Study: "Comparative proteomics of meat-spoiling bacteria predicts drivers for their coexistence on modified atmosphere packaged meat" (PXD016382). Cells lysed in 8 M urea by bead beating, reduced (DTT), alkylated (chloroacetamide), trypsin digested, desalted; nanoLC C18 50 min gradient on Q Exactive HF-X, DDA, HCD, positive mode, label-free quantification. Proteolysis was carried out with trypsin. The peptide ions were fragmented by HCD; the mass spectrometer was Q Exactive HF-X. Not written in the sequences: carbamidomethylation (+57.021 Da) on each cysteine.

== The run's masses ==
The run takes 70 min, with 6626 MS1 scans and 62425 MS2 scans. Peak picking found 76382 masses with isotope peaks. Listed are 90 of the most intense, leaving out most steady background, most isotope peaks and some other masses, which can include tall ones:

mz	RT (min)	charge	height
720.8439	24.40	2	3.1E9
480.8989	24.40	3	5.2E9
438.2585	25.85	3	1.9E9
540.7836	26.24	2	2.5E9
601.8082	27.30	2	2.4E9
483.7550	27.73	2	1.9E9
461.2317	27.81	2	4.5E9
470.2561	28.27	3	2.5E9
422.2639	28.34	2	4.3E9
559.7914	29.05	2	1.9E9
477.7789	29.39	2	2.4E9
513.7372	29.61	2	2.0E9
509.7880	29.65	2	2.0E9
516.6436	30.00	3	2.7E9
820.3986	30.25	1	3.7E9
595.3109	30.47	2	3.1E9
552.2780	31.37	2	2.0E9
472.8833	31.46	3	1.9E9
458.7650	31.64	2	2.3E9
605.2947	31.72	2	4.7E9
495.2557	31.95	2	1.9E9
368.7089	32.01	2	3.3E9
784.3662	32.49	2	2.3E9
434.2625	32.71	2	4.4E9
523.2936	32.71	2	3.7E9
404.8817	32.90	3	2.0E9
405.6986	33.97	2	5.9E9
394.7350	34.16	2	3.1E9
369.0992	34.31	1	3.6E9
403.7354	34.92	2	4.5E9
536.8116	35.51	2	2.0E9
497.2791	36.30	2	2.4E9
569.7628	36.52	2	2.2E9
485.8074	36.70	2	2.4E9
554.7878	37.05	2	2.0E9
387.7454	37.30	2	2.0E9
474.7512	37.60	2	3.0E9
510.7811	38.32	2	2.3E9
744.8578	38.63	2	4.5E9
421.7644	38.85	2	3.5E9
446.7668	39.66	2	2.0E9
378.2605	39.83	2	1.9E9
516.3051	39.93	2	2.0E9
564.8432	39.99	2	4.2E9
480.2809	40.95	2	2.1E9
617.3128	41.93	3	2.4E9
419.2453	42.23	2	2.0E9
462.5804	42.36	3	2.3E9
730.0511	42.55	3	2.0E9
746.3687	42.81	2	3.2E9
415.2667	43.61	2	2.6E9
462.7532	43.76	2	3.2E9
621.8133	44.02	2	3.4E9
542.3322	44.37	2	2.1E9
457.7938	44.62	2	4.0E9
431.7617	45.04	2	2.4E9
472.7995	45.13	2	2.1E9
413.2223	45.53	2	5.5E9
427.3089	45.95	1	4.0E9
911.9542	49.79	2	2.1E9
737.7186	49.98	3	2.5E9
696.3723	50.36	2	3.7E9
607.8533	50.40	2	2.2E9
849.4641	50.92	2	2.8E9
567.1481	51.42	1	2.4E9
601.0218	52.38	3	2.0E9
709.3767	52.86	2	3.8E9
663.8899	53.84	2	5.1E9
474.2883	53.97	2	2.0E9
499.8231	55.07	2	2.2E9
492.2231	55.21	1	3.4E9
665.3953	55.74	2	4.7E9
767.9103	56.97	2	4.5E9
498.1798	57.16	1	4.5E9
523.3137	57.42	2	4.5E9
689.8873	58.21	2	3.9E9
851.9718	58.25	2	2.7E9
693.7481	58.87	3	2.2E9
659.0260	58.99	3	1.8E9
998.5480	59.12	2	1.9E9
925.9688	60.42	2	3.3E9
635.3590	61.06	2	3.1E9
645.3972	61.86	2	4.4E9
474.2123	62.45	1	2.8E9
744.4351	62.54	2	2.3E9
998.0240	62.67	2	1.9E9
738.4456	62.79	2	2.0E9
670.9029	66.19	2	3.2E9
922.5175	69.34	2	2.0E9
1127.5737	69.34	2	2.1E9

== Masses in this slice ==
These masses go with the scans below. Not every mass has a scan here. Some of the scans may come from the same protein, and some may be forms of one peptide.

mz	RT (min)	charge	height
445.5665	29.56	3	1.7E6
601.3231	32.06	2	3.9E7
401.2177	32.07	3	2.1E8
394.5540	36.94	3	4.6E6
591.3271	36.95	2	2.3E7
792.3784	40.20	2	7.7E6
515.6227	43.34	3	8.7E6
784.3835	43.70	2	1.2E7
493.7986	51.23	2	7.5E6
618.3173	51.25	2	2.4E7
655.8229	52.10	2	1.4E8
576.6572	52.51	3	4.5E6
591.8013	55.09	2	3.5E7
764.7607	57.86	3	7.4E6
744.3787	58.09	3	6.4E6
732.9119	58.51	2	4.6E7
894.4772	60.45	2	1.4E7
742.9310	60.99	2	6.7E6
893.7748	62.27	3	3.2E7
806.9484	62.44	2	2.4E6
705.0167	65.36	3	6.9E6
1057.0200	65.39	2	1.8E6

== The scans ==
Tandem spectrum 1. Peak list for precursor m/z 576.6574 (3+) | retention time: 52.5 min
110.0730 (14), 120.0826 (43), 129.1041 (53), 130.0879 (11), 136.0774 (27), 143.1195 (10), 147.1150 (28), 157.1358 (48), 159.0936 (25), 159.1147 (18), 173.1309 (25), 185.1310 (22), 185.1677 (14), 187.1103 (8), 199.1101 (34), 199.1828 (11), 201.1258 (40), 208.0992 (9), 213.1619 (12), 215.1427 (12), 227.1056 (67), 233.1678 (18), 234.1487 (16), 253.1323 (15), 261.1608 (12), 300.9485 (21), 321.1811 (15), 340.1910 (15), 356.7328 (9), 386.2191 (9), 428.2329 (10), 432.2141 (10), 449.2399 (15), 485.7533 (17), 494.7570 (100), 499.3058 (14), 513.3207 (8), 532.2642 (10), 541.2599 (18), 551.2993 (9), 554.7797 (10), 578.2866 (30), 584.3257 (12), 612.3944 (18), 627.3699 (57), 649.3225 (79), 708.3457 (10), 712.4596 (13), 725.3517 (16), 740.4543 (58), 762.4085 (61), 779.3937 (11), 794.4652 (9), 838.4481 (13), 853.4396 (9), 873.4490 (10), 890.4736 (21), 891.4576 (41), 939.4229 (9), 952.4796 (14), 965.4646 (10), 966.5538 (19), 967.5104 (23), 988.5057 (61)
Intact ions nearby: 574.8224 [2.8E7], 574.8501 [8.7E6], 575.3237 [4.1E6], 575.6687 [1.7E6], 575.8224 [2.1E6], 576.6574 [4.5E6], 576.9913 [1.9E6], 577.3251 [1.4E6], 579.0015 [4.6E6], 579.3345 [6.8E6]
Assignments: y1 at 147.1150, y2 at 234.1487, y3 at 321.1811, y4 at 449.2399, y5 at 578.2866, y6 at 649.3225, y7 at 762.4085, y8 at 891.4576, y9 at 988.5057, y9^2 at 494.7570, y10^2 at 551.2993, b3 at 386.2191, b6 at 627.3699, b7 at 740.4543, b9 at 966.5538, y1-H2O at 129.1041, y1-NH3 at 130.0879, y4-NH3 at 432.2141, y8-H2O at 873.4490, y9-H2O^2 at 485.7533, a7 at 712.4596, int(IA-CO) at 157.1358, int(IA) at 185.1310, int(PE-CO) at 199.1101, int(PE) at 227.1056, int(LPE) at 340.1910, int(WAGL) at 428.2329, W immonium at 159.0936
Suggested sequence: AKWAGLLPEIAEQSSK, probability 99%
Protein: Ribonuclease R (rnr, A0AAW9JXW4)

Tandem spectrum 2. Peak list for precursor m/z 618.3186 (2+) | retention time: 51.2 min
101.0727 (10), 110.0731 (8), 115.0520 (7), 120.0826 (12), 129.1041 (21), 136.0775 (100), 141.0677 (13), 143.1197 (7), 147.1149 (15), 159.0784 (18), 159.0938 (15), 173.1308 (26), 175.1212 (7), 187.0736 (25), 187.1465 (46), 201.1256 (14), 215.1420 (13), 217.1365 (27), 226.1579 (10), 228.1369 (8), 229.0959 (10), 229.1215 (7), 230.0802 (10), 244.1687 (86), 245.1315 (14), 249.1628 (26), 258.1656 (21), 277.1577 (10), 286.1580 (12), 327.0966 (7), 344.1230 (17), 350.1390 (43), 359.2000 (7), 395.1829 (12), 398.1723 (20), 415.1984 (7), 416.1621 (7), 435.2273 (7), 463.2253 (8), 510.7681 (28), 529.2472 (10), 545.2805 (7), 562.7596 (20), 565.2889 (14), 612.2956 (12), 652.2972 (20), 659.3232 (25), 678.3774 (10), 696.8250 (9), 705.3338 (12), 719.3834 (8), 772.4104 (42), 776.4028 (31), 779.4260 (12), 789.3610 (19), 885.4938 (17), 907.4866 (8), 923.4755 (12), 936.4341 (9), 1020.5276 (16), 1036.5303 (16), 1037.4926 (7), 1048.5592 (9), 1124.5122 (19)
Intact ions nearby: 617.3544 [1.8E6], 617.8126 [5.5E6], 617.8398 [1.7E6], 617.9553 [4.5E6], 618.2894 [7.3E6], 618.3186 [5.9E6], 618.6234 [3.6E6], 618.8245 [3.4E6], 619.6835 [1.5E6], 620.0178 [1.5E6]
Assignments: none
Suggested sequence: not identified

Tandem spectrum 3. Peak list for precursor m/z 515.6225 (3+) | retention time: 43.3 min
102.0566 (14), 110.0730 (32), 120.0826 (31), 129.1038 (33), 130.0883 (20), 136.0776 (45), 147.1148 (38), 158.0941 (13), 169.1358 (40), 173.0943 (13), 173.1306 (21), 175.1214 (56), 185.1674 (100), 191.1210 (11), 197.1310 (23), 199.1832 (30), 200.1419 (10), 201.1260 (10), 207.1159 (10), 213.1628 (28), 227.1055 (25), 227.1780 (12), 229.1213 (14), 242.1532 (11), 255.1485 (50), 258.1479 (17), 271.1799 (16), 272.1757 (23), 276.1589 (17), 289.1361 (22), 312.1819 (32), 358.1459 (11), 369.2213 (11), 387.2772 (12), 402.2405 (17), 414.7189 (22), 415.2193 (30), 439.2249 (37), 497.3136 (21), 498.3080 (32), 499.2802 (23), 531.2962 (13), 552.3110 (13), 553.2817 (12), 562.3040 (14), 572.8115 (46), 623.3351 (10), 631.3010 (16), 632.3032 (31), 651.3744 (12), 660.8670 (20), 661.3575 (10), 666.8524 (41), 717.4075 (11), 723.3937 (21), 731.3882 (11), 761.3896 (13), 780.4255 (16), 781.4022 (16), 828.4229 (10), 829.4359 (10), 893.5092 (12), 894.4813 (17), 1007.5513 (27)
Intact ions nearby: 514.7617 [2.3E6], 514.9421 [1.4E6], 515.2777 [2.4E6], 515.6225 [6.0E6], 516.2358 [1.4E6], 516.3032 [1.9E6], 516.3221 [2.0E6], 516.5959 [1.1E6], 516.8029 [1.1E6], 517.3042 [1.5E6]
Assignments: y1 at 147.1148, y2 at 276.1589, y3 at 439.2249, y4 at 552.3110, y5 at 651.3744, y6 at 780.4255, y7 at 893.5092, y8 at 1007.5513, y9^2 at 572.8115, y10^2 at 623.3351, y11^2 at 666.8524, y12^2 at 723.3937, b2 at 213.1628, b8 at 894.4813, y1-H2O at 129.1038, y1-NH3 at 130.0883, y2-H2O at 258.1479, a2 at 185.1674, E immonium at 102.0566, H immonium at 110.0730, Y immonium at 136.0776
Suggested sequence: VLSTHNIEVIYEK, probability 99%
Protein: DeoR/GlpR family DNA-binding transcription regulator (RAK27_03885, A0AAW9K3I5)

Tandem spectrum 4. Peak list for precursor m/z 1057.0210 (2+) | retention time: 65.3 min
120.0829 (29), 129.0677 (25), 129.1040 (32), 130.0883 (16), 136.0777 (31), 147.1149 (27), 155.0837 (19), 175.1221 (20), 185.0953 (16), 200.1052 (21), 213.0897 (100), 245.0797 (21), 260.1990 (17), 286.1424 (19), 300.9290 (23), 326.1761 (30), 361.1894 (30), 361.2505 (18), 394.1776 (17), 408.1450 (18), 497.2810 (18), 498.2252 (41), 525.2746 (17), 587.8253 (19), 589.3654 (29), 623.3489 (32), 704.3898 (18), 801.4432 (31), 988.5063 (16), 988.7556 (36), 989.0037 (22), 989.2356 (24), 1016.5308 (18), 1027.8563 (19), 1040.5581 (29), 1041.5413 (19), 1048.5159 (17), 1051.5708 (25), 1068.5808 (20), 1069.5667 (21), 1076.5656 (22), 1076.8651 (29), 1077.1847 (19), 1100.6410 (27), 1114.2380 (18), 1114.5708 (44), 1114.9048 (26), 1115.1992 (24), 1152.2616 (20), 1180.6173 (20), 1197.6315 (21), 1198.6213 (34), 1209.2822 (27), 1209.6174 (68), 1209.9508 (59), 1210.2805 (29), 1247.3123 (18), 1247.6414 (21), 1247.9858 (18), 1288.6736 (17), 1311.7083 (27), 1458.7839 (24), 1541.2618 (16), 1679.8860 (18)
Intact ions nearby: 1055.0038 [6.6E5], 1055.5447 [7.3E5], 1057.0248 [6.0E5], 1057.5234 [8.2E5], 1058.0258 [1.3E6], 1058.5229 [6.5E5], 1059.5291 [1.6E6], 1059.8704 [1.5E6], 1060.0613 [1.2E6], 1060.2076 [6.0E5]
Assignments: y1 at 175.1221, y3 at 361.1894, y6 at 704.3898, y9 at 1068.5808, y10 at 1197.6315, b2 at 245.0797, b3 at 408.1450, precursor-NH3^2 at 1048.5159, F immonium at 120.0829, Y immonium at 136.0777
Suggested sequence: EDYFTFIENHLMLVGER, probability 90%
Protein: Ribonuclease R (rnr, A0AAW9JXW4)

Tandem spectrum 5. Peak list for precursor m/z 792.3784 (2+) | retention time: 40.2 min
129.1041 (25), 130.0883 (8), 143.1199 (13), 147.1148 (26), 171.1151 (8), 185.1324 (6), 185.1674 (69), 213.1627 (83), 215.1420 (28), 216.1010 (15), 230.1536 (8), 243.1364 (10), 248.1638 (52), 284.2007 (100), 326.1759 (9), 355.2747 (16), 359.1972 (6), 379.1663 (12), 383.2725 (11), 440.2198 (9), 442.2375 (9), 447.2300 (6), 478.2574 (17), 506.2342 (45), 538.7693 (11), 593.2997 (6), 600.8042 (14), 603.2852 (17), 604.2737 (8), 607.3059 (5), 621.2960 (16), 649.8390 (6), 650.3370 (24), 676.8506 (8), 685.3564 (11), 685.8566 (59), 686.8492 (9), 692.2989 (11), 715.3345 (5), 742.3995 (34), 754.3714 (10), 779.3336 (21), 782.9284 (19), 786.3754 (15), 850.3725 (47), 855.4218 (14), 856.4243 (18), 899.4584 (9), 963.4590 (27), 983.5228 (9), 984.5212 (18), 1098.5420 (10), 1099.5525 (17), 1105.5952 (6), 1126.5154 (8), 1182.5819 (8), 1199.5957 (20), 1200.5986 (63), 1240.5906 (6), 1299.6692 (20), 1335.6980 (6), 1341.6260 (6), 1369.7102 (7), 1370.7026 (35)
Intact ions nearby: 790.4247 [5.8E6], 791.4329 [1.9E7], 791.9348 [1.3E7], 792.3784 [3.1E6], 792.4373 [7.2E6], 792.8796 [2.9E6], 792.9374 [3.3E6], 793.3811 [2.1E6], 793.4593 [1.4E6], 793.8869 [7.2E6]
Assignments: y1 at 147.1148, y4 at 506.2342, y6 at 692.2989, y7 at 779.3336, y8 at 850.3725, y9 at 963.4590, y10 at 1126.5154, y12 at 1341.6260, b2 at 243.1364, b5 at 621.2960, y1-H2O at 129.1041, y1-NH3 at 130.0883, y4-CH4SO at 442.2375, y7-CH4SO at 715.3345, y8-CH4SO at 786.3754, y9-CH4SO at 899.4584, b3-H2O at 326.1759, b4-H2O at 440.2198, b5-H2O at 603.2852, b5-NH3 at 604.2737, a2 at 215.1420, a5 at 593.2997, int(ASG) at 216.1010, int(TNY) at 379.1663
Suggested sequence: EITNYIASGEPM(ox)DK, probability 99%
Protein: dTTP/UTP pyrophosphatase (RAK27_06435, A0AAW9JXD6)
Probable second peptide in the scan: VLAVTDKTFETETK, charge 2, m/z 791.43; its peaks: b2 at 213.1627, y2 at 248.1638, b3 at 284.2007, b4 at 383.2725, y4 at 478.2574, y6 at 754.3714, y7 at 855.4218, y8 at 983.5228, y9 at 1098.5420, y10 at 1199.5957, y12 at 1369.7102

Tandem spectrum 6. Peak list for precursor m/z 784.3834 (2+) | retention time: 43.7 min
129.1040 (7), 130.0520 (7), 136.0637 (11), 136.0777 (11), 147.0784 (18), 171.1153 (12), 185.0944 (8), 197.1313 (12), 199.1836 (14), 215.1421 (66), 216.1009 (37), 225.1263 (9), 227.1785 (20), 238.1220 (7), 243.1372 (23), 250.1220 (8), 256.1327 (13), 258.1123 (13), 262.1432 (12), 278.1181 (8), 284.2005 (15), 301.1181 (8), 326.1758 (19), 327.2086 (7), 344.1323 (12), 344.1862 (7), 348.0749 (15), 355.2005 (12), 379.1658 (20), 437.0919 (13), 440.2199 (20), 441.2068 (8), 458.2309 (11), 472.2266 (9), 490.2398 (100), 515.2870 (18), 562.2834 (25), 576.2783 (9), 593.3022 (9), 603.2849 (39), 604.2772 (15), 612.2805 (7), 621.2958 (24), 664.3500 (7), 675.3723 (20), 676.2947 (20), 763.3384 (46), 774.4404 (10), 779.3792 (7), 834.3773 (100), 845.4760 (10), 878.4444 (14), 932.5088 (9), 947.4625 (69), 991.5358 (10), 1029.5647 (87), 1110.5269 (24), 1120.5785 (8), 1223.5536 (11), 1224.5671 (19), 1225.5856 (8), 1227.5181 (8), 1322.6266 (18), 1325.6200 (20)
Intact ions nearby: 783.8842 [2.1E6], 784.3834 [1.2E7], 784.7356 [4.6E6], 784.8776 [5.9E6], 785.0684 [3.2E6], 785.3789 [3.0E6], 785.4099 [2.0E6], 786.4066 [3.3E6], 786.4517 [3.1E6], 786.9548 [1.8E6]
Against scan 5, the neutral mass is about 15.99 Da lighter. The peaks in common include that scan's b2 and b5. Shifted by that mass: scan 5's y4 to 490.2398, y7 to 763.3384, y8 to 834.3773, y9 to 947.4625, y10 to 1110.5269.
Assignments: y2 at 262.1432, y4 at 490.2398, y7 at 763.3384, y8 at 834.3773, y9 at 947.4625, y10 at 1110.5269, y11 at 1224.5671, y12 at 1325.6200, b2 at 243.1372, b3 at 344.1862, b4 at 458.2309, b5 at 621.2958, y1-H2O at 129.1040, y4-H2O at 472.2266, y11-NH3^2 at 604.2772, b2-H2O at 225.1263, b3-H2O at 326.1758, b4-H2O at 440.2199, b4-NH3 at 441.2068, b5-H2O at 603.2849, a2 at 215.1421, a5 at 593.3022, int(TN) at 216.1009, int(NY-CO) at 250.1220, int(NY) at 278.1181, int(PMD) at 344.1323, int(TNY) at 379.1658, Y immonium at 136.0777
Suggested sequence: EITNYIASGEPMDK, probability 99%
Protein: dTTP/UTP pyrophosphatase (RAK27_06435, A0AAW9JXD6)

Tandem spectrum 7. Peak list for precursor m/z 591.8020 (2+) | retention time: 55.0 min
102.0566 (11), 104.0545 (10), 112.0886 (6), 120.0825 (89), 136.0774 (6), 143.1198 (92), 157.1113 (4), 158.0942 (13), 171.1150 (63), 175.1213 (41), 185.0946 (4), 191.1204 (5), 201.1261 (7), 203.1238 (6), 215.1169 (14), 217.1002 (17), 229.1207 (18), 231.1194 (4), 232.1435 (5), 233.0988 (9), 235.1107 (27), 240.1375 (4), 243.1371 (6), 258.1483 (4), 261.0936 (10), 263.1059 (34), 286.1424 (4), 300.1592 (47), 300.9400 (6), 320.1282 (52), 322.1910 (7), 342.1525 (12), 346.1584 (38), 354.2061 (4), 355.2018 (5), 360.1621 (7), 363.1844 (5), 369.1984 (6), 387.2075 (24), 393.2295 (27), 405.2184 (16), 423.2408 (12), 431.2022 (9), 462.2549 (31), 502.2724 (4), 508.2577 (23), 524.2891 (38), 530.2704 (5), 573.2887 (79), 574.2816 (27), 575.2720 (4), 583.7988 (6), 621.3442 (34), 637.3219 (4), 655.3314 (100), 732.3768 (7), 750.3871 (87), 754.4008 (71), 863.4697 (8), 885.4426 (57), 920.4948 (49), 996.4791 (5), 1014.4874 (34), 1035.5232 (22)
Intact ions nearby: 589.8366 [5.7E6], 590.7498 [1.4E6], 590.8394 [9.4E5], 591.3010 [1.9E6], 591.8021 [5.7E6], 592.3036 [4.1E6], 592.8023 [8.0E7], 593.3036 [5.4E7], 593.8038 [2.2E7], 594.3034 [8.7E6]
Assignments: y1 at 175.1213, y3 at 393.2295, y4 at 508.2577, y5 at 621.3442, y6 at 750.3871, y7 at 863.4697, y8 at 920.4948, y9 at 1035.5232, b2 at 263.1059, b3 at 320.1282, y1-H2O at 157.1113, y1-NH3 at 158.0942, y6-H2O at 732.3768, a2 at 235.1107, int(DGI) at 286.1424, int(GIE) at 300.1592, E immonium at 102.0566, R-NH3 immonium at 112.0886, F immonium at 120.0825
Suggested sequence: FDGIEIDFAR, probability 99%
Protein: dTTP/UTP pyrophosphatase (RAK27_06435, A0AAW9JXD6)

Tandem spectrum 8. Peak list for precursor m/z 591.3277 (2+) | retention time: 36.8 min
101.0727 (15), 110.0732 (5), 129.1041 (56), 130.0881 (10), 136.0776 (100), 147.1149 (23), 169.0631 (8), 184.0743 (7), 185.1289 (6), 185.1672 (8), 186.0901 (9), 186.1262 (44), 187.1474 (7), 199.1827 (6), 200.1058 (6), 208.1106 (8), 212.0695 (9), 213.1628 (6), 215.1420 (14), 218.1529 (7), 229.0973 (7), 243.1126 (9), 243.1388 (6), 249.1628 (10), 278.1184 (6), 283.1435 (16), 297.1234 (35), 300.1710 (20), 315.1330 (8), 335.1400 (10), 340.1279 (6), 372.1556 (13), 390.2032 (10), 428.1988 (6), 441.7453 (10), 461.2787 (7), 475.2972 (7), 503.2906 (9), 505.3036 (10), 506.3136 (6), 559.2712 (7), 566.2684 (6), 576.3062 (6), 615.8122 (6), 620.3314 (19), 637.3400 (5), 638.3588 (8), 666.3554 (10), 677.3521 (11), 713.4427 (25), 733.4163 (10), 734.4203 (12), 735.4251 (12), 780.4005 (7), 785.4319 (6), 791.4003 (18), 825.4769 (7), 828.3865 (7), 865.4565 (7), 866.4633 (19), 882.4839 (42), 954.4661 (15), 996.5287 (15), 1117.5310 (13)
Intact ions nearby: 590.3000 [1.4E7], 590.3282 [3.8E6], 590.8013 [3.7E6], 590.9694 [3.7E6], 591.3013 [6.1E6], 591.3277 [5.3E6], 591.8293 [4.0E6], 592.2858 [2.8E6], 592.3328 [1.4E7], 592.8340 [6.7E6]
Assignments: y1 at 147.1149, y2 at 218.1529, y5 at 475.2972, y6 at 638.3588, y7 at 785.4319, y8 at 882.4839, y8^2 at 441.7453, y9 at 996.5287, b2 at 186.1262, b3 at 300.1710, y1-H2O at 129.1041, y1-NH3 at 130.0881, y8-NH3 at 865.4565, b3-NH3 at 283.1435, int(PFYSA) at 566.2684, Y immonium at 136.0776
Suggested sequence: GKNPFYSAVAK, probability 99%
Protein: Ribonuclease R (rnr, A0AAW9JXW4)
Probable second peptide in the scan: NNQAILYYNTDEGKK, charge 3, m/z 590.97; its peaks: b2 at 229.0973, y4 at 461.2787, y5 at 576.3062, y6 at 677.3521, y7 at 791.4003, y8 at 954.4661, y9 at 1117.5310

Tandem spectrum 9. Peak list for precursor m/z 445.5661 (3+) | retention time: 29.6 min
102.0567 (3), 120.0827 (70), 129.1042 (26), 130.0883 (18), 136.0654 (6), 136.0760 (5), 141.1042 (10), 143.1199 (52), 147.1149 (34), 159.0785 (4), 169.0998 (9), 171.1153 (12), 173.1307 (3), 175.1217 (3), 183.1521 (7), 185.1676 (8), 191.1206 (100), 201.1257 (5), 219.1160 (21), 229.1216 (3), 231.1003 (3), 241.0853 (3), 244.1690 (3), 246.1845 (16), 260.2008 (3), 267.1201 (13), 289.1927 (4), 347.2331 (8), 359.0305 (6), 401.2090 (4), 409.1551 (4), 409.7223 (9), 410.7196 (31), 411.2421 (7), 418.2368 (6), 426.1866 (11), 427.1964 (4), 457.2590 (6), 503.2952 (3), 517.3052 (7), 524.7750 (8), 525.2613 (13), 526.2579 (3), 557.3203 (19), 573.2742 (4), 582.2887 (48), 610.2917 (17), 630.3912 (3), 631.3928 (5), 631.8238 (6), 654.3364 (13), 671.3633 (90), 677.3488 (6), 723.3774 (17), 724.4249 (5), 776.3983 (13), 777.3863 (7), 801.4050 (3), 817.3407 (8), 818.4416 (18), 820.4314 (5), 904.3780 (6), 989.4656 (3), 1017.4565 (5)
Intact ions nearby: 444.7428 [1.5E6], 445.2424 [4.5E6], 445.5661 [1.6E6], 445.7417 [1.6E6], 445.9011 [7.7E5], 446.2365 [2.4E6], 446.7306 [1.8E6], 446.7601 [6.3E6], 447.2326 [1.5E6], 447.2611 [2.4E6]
Assignments: y1 at 147.1149, y2 at 260.2008, y3 at 347.2331, y9^2 at 524.7750, y10^2 at 582.2887, y11^2 at 631.8238, b2 at 171.1153, y1-H2O at 129.1042, y1-NH3 at 130.0883, a2 at 143.1199, E immonium at 102.0567
Suggested sequence: AVDAERETDSLK at M+1, probability 99%
Protein: Ribonuclease R (rnr, A0AAW9JXW4)

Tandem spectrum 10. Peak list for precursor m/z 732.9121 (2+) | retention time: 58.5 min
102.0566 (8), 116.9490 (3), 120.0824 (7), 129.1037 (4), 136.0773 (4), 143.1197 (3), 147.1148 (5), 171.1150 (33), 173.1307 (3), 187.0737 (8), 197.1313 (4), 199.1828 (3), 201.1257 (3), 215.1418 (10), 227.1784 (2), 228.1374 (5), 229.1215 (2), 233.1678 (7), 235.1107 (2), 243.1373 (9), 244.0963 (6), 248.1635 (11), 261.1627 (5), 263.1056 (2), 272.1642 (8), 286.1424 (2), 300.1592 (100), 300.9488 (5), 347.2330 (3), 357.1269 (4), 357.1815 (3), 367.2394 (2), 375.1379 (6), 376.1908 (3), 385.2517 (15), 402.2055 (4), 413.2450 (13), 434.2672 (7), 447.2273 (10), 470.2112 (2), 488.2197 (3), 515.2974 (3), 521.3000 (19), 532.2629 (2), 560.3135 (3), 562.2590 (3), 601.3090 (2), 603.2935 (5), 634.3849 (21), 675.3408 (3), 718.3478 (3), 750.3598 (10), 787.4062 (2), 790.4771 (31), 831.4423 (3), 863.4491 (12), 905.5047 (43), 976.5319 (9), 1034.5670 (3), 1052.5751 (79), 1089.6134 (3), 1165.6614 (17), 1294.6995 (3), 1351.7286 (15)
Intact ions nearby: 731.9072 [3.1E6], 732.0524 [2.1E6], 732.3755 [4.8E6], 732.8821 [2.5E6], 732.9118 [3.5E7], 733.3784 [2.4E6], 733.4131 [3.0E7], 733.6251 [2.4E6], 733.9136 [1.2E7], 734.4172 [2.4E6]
Assignments: y1 at 147.1148, y2 at 248.1635, y3 at 347.2330, y4 at 434.2672, y5 at 521.3000, y6 at 634.3849, y8 at 790.4771, y9 at 905.5047, y10 at 1052.5751, y11 at 1165.6614, y12 at 1294.6995, y13 at 1351.7286, b2 at 171.1150, b3 at 300.1592, b4 at 413.2450, b5 at 560.3135, b6 at 675.3408, b8 at 831.4423, y1-H2O at 129.1037, y10-H2O at 1034.5670, a2 at 143.1197, a3 at 272.1642, a4 at 385.2517, int(IS-CO) at 173.1307, int(GE) at 187.0737, int(IS) at 201.1257, int(EI-CO) at 215.1418, int(IF-CO) at 233.1678, int(FD-CO) at 235.1107, int(EI) at 243.1373, int(IF) at 261.1627, int(FD) at 263.1056, int(IFD) at 376.1908, int(GEIF) at 447.2273, E immonium at 102.0566, F immonium at 120.0824
Suggested sequence: IGEIFDGVISSVTK, probability 99%
Protein: Ribonuclease R (rnr, A0AAW9JXW4)
Probable second peptide in the scan: ENMLLLFANENR, charge 2, m/z 732.38; its peaks: b2 at 244.0963, b3 at 375.1379, b4 at 488.2197, b5 at 601.3090, y5 at 603.2935, y6 at 750.3598, y7 at 863.4491, y8 at 976.5319, y9 at 1089.6134

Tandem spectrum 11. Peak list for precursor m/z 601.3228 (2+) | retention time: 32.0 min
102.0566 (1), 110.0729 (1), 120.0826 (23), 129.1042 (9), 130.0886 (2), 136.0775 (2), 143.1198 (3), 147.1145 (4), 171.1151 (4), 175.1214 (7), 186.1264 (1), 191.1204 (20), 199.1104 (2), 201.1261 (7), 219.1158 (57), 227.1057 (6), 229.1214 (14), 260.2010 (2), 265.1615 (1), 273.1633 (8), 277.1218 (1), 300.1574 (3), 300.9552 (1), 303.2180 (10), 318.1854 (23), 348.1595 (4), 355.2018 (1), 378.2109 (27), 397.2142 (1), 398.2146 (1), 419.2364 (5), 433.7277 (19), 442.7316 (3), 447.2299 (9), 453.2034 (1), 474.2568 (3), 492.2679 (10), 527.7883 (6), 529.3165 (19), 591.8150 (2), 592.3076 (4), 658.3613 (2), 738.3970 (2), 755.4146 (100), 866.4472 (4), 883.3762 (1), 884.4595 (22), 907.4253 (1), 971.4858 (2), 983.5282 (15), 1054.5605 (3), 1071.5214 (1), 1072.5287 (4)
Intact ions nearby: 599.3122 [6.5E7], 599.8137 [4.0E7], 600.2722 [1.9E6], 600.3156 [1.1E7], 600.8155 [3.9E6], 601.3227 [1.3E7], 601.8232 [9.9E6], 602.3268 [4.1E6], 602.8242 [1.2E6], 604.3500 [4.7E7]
Assignments: y1 at 175.1214, y2 at 303.2180, y4 at 529.3165, y5 at 658.3613, y6 at 755.4146, y6^2 at 378.2109, y7 at 884.4595, y7^2 at 442.7316, y8 at 983.5282, y8^2 at 492.2679, y9 at 1054.5605, y9^2 at 527.7883, b2 at 219.1158, b3 at 318.1854, b4 at 447.2299, y7-H2O at 866.4472, y7-H2O^2 at 433.7277, a2 at 191.1204, a4 at 419.2364, int(AV-CO) at 143.1198, int(AV) at 171.1151, int(EP-CO) at 199.1104, int(VE-CO) at 201.1261, int(EP) at 227.1057, int(VE) at 229.1214, int(AVE) at 300.1574, int(PEK) at 355.2018, int(AVEP) at 397.2142, int(EPEP) at 453.2034, E immonium at 102.0566, F immonium at 120.0826
Suggested sequence: FAVEPEPEKR, probability 99%
Protein: SPJ_0845 family protein (RAK27_05985, A0AAW9JZY5)

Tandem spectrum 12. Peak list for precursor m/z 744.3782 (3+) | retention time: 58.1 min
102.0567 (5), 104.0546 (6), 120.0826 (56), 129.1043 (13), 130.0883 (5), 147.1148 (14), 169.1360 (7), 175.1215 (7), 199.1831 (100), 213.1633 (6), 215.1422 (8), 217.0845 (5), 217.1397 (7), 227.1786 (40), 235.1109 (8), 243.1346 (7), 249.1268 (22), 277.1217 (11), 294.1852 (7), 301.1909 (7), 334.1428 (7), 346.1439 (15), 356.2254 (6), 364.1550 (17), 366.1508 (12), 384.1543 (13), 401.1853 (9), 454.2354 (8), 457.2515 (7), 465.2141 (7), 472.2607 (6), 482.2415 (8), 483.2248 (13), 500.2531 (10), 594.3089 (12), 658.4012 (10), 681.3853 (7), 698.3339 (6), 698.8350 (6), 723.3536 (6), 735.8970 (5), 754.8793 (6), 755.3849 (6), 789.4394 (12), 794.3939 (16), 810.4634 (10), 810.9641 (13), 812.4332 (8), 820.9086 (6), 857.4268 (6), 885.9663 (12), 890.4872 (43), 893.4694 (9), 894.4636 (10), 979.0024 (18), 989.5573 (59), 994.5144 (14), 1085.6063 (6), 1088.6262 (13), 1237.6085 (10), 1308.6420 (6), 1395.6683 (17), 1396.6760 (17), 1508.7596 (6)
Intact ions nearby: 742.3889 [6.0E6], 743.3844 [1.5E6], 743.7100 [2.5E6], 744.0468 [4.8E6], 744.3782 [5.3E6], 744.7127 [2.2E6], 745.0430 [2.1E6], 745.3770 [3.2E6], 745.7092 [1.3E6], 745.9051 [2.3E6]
Assignments: y1 at 147.1148, y2 at 294.1852, y3 at 457.2515, y4 at 594.3089, y5 at 723.3536, y6 at 794.3939, y7 at 893.4694, y8 at 994.5144, y10 at 1237.6085, y11 at 1308.6420, y12 at 1395.6683, y12^2 at 698.3339, y13 at 1508.7596, y13^2 at 754.8793, b2 at 227.1786, b3 at 356.2254, y1-H2O at 129.1043, y1-NH3 at 130.0883, a2 at 199.1831, int(ES) at 217.0845, int(SF) at 235.1109, int(ESF-H2O) at 346.1439, int(ESF) at 364.1550, int(SFM) at 366.1508, E immonium at 102.0567, M immonium at 104.0546, F immonium at 120.0826, y12^2 M+1 at 698.8350, y13^2 M+1 at 755.3849, y12 M+1 at 1396.6760
Suggested sequence: LIESFMLSANETVAEHYFK at M+2, probability 99%
Protein: Ribonuclease R (rnr, A0AAW9JXW4)

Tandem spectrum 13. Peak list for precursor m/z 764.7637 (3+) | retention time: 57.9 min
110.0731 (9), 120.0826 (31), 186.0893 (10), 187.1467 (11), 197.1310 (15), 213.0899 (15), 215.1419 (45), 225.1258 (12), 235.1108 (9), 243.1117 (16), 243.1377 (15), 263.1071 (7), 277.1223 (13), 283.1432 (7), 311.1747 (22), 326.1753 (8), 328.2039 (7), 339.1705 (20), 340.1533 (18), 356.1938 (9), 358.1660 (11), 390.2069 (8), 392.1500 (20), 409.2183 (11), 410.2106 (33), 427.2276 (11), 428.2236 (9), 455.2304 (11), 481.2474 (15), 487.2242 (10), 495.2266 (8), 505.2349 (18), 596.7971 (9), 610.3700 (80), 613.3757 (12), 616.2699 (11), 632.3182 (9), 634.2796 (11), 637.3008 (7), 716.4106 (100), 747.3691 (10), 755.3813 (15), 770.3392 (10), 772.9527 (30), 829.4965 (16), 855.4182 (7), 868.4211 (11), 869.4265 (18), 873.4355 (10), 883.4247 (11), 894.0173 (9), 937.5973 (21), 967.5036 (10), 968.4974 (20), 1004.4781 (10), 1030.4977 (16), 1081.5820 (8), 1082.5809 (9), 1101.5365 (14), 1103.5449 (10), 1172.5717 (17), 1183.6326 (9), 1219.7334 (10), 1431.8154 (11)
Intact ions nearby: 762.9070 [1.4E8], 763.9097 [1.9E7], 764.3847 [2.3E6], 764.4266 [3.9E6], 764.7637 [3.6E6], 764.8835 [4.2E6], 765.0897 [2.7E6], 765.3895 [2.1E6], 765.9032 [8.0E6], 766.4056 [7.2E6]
Assignments: y5 at 613.3757, y8 at 937.5973, y11 at 1219.7334, y11^2 at 610.3700, y13 at 1431.8154, y13^2 at 716.4106, y14^2 at 772.9527, y15^2 at 829.4965, y16^2 at 894.0173, b2 at 243.1377, b3 at 358.1660, b4 at 505.2349, b5 at 634.2796, b6 at 747.3691, b2-H2O at 225.1258, b3-H2O at 340.1533, b4-H2O at 487.2242, b5-H2O at 616.2699, a2 at 215.1419, int(NA) at 186.0893, int(VP) at 197.1310, int(PD) at 213.0899, int(DF-CO) at 235.1108, int(DF) at 263.1071, int(FE) at 277.1223, int(PNA) at 283.1432, int(IPD) at 326.1753, int(FEL) at 390.2069, int(DFE) at 392.1500, int(PDPNA) at 495.2266, F immonium at 120.0826
Suggested sequence: EIDFELIPDPNAPKVPVIER at M+1, probability 99%
Protein: Ribonuclease R (rnr, A0AAW9JXW4)

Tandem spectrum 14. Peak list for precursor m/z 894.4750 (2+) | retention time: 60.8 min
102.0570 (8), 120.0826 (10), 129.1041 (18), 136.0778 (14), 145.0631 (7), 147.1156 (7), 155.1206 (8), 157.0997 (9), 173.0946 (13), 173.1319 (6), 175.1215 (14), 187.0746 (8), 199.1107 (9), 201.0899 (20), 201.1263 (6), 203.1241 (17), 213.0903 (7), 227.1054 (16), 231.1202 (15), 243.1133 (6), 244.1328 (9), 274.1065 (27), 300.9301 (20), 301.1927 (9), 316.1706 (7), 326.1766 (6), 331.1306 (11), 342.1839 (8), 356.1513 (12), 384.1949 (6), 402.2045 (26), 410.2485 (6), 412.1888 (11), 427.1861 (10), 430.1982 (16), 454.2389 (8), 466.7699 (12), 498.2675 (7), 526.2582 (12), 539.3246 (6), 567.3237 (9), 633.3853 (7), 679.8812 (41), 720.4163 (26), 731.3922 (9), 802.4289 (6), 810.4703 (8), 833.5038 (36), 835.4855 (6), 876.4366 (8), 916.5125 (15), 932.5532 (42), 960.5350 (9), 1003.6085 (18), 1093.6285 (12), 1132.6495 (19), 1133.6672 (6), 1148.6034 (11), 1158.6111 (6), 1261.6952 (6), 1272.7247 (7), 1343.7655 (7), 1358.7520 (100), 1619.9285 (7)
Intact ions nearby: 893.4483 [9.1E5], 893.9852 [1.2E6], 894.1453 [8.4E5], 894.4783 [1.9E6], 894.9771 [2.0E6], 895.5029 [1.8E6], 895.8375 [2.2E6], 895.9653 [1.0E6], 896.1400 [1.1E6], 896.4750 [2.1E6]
Assignments: y1 at 175.1215, y5 at 633.3853, y6 at 720.4163, y7 at 833.5038, y9 at 1003.6085, y10 at 1132.6495, y11 at 1261.6952, y12 at 1358.7520, y12^2 at 679.8812, b2 at 157.0997, b3 at 244.1328, b5 at 430.1982, b5-H2O at 412.1888, a2 at 129.1041, a5 at 402.2045, int(SG) at 145.0631, int(EA-CO) at 173.0946, int(IS-CO) at 173.1319, int(GE) at 187.0746, int(EP-CO) at 199.1107, int(EA) at 201.0899, int(IS) at 201.1263, int(EP) at 227.1054, int(SGE) at 274.1065, int(EPE) at 356.1513, int(PEEA) at 427.1861, int(PEEAV) at 526.2582, E immonium at 102.0570
Suggested sequence: GVSGEPEEAVISTMLLR, probability 99%
Protein: Ribonuclease R (rnr, A0AAW9JXW4)

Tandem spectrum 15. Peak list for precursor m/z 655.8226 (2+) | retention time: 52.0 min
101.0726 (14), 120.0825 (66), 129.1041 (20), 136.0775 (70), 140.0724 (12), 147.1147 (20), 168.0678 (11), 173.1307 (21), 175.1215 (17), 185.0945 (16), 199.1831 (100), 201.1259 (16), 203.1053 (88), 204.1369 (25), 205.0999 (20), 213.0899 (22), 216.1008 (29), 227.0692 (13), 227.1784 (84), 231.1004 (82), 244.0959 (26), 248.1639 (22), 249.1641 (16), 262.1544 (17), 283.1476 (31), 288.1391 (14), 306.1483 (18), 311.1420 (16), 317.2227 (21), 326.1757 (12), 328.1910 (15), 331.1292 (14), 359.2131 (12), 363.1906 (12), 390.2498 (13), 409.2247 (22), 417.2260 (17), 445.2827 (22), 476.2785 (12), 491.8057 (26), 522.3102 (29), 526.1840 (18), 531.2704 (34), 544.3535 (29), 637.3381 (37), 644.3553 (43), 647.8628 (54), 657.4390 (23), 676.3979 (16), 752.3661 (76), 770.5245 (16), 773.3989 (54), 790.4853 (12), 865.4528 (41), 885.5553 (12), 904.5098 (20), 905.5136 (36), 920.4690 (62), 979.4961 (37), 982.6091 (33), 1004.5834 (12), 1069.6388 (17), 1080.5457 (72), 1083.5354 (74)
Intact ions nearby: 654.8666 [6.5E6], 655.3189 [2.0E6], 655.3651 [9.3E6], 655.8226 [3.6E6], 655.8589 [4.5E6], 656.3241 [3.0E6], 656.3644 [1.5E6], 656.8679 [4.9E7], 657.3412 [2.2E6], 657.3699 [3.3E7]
Assignments: y1 at 175.1215, y2 at 262.1544, y3 at 409.2247, y4 at 522.3102, y5 at 637.3381, y6 at 752.3661, y7 at 865.4528, y8 at 979.4961, y9 at 1080.5457, b2 at 231.1004, b2-H2O at 213.0899, a2 at 203.1053, F immonium at 120.0825
Suggested sequence: TETNLDDLFSR, probability 99%
Protein: SPJ_0845 family protein (RAK27_05985, A0AAW9JZY5)

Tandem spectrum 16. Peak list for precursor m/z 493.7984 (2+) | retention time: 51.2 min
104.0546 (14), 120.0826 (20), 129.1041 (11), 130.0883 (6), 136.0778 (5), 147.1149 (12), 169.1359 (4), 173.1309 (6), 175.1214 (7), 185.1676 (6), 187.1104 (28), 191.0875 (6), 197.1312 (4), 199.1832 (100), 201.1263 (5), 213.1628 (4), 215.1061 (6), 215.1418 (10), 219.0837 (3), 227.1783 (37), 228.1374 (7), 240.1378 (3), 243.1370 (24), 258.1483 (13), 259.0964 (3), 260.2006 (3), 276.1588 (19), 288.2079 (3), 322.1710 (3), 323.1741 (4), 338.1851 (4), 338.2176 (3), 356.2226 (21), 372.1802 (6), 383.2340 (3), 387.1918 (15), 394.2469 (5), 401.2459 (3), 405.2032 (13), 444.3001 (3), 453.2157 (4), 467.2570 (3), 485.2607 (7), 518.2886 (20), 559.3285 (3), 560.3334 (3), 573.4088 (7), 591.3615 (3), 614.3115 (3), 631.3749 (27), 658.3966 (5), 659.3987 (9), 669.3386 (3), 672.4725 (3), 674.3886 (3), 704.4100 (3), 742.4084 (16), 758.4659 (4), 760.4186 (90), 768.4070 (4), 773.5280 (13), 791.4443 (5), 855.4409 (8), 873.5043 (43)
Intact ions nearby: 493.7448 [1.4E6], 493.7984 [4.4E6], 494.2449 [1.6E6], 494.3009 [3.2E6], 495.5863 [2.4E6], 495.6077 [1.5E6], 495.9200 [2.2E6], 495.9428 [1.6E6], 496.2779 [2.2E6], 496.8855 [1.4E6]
Assignments: y1 at 147.1149, y2 at 276.1588, y3 at 405.2032, y4 at 518.2886, y5 at 631.3749, y6 at 760.4186, y7 at 873.5043, b2 at 227.1783, b3 at 356.2226, y1-H2O at 129.1041, y1-NH3 at 130.0883, y2-H2O at 258.1483, y3-H2O at 387.1918, y6-H2O at 742.4084, a2 at 199.1832, int(LE-CO) at 215.1418, int(LE) at 243.1370, int(EE) at 259.0964, int(LEE) at 372.1802
Suggested sequence: ILELLEEK, probability 50%; else IIELLEEK, probability 50%
Protein: DeoR/GlpR family DNA-binding transcription regulator (RAK27_03885, A0AAW9K3I5)

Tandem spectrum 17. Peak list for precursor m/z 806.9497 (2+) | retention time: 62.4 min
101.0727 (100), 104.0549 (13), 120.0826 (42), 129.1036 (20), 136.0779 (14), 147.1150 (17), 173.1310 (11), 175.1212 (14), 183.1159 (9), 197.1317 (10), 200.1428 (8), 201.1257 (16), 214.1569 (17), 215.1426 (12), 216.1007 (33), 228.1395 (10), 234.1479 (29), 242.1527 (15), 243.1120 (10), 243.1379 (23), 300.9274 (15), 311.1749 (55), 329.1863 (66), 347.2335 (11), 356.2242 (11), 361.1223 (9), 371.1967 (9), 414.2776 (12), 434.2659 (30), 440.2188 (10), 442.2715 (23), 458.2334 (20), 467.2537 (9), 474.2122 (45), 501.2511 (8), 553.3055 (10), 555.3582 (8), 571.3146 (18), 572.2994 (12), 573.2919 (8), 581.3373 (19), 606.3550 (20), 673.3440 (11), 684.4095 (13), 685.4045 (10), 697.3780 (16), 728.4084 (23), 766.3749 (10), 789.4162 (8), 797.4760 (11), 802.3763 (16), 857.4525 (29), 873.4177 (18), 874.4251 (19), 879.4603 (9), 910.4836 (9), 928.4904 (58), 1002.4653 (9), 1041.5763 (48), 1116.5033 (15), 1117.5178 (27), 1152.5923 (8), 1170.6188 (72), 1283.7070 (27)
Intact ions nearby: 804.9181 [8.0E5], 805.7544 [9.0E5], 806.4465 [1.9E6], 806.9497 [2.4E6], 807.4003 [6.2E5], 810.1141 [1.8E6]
Assignments: y1 at 147.1150, y2 at 234.1479, y3 at 347.2335, y4 at 434.2659, y5 at 581.3373, y6 at 728.4084, y7 at 857.4525, y8 at 928.4904, y9 at 1041.5763, y10 at 1170.6188, y11 at 1283.7070, b2 at 201.1257, b3 at 329.1863, b4 at 442.2715, b5 at 571.3146, y1-H2O at 129.1036, y8-H2O at 910.4836, y12-H2O^2 at 697.3780, b2-H2O at 183.1159, b3-H2O at 311.1749, b5-H2O at 553.3055, a2 at 173.1310, a4 at 414.2776, int(QI-CO) at 214.1569, int(IE-CO) at 215.1426, int(SQ) at 216.1007, int(QI) at 242.1527, int(IE) at 243.1379, int(IEI) at 356.2242, int(QIE) at 371.1967, int(SQIE) at 458.2334, Q immonium at 101.0727, F immonium at 120.0826
Suggested sequence: LSQIEIAEFFSISK at M+1, probability 99%
Protein: DeoR/GlpR family DNA-binding transcription regulator (RAK27_03885, A0AAW9K3I5)

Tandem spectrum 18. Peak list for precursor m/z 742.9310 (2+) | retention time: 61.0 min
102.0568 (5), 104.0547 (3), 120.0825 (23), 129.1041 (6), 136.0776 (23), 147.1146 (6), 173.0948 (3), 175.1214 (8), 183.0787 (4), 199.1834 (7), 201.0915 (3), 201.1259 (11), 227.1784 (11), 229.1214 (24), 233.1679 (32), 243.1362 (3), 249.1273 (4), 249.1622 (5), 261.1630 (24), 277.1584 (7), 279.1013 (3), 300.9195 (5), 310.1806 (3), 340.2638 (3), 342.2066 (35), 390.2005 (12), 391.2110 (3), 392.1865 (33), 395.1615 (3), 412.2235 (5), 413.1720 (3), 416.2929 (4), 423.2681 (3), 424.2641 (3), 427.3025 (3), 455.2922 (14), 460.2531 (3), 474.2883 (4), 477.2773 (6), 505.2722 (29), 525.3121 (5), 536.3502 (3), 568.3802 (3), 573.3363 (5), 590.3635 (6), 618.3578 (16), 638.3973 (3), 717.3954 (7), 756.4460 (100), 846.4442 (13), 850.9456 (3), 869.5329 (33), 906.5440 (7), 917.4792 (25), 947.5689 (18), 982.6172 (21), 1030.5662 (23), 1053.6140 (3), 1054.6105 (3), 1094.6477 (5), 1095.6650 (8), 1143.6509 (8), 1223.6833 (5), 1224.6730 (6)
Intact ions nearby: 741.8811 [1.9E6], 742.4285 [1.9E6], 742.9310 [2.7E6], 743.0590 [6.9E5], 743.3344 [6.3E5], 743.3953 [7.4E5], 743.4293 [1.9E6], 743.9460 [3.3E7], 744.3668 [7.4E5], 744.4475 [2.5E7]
Assignments: y1 at 175.1214, y6 at 717.3954, y7 at 846.4442, y8 at 917.4792, y9 at 1030.5662, y10 at 1143.6509, b2 at 229.1214, b3 at 342.2066, b4 at 455.2922, b5 at 568.3802, a2 at 201.1259, int(ILL) at 340.2638, E immonium at 102.0568
Suggested sequence: DILLLAESNLVER, probability 99%
Protein: DeoR/GlpR family DNA-binding transcription regulator (RAK27_03885, A0AAW9K3I5)

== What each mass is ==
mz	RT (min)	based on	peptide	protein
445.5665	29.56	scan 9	AVDAERETDSLK at M+1	rnr
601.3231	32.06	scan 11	FAVEPEPEKR	SPJ_0845 family protein (A0AAW9JZY5)
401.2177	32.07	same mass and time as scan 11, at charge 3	FAVEPEPEKR	SPJ_0845 family protein (A0AAW9JZY5)
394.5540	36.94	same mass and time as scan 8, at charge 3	GKNPFYSAVAK	rnr
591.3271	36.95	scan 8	GKNPFYSAVAK	rnr
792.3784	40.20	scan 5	EITNYIASGEPM(ox)DK	dTTP/UTP pyrophosphatase (A0AAW9JXD6)
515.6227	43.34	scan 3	VLSTHNIEVIYEK	DeoR/GlpR family DNA-binding transcription regulator (A0AAW9K3I5)
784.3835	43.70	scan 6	EITNYIASGEPMDK	dTTP/UTP pyrophosphatase (A0AAW9JXD6)
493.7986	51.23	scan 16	ILELLEEK (I or L uncertain)	DeoR/GlpR family DNA-binding transcription regulator (A0AAW9K3I5)
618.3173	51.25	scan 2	no label	-
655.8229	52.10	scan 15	TETNLDDLFSR	SPJ_0845 family protein (A0AAW9JZY5)
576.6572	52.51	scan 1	AKWAGLLPEIAEQSSK	rnr
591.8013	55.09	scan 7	FDGIEIDFAR	dTTP/UTP pyrophosphatase (A0AAW9JXD6)
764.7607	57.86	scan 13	EIDFELIPDPNAPKVPVIER at M+1	rnr
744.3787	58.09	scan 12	LIESFMLSANETVAEHYFK at M+2	rnr
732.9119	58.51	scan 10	IGEIFDGVISSVTK	rnr
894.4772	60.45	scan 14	GVSGEPEEAVISTMLLR	rnr
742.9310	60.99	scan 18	DILLLAESNLVER	DeoR/GlpR family DNA-binding transcription regulator (A0AAW9K3I5)
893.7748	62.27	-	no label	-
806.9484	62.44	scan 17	LSQIEIAEFFSISK at M+1	DeoR/GlpR family DNA-binding transcription regulator (A0AAW9K3I5)
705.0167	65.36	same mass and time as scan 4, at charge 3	EDYFTFIENHLMLVGER	rnr
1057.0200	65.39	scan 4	EDYFTFIENHLMLVGER	rnr

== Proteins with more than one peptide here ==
- Scans 1, 4, 8, 9, 10, 12, 13 and 14: 8 peptides of Ribonuclease R (rnr, A0AAW9JXW4). These scans cover residues 460-478, 528-544, 599-614, 619-630, 639-652, 674-690, 714-733 and 791-801 of its 807 residues.
- Scans 3, 16, 17 and 18: 4 peptides of DeoR/GlpR family DNA-binding transcription regulator (RAK27_03885, A0AAW9K3I5). These scans cover residues 10-17, 20-33, 39-51 and 241-253 of its 258 residues.
- Scans 5, 6 and 7: 2 peptides of dTTP/UTP pyrophosphatase (RAK27_06435, A0AAW9JXD6). These scans cover residues 131-144 and 183-192 of its 192 residues.
- Scans 11 and 15: 2 peptides of SPJ_0845 family protein (RAK27_05985, A0AAW9JZY5). These scans cover residues 13-33 of its 57 residues.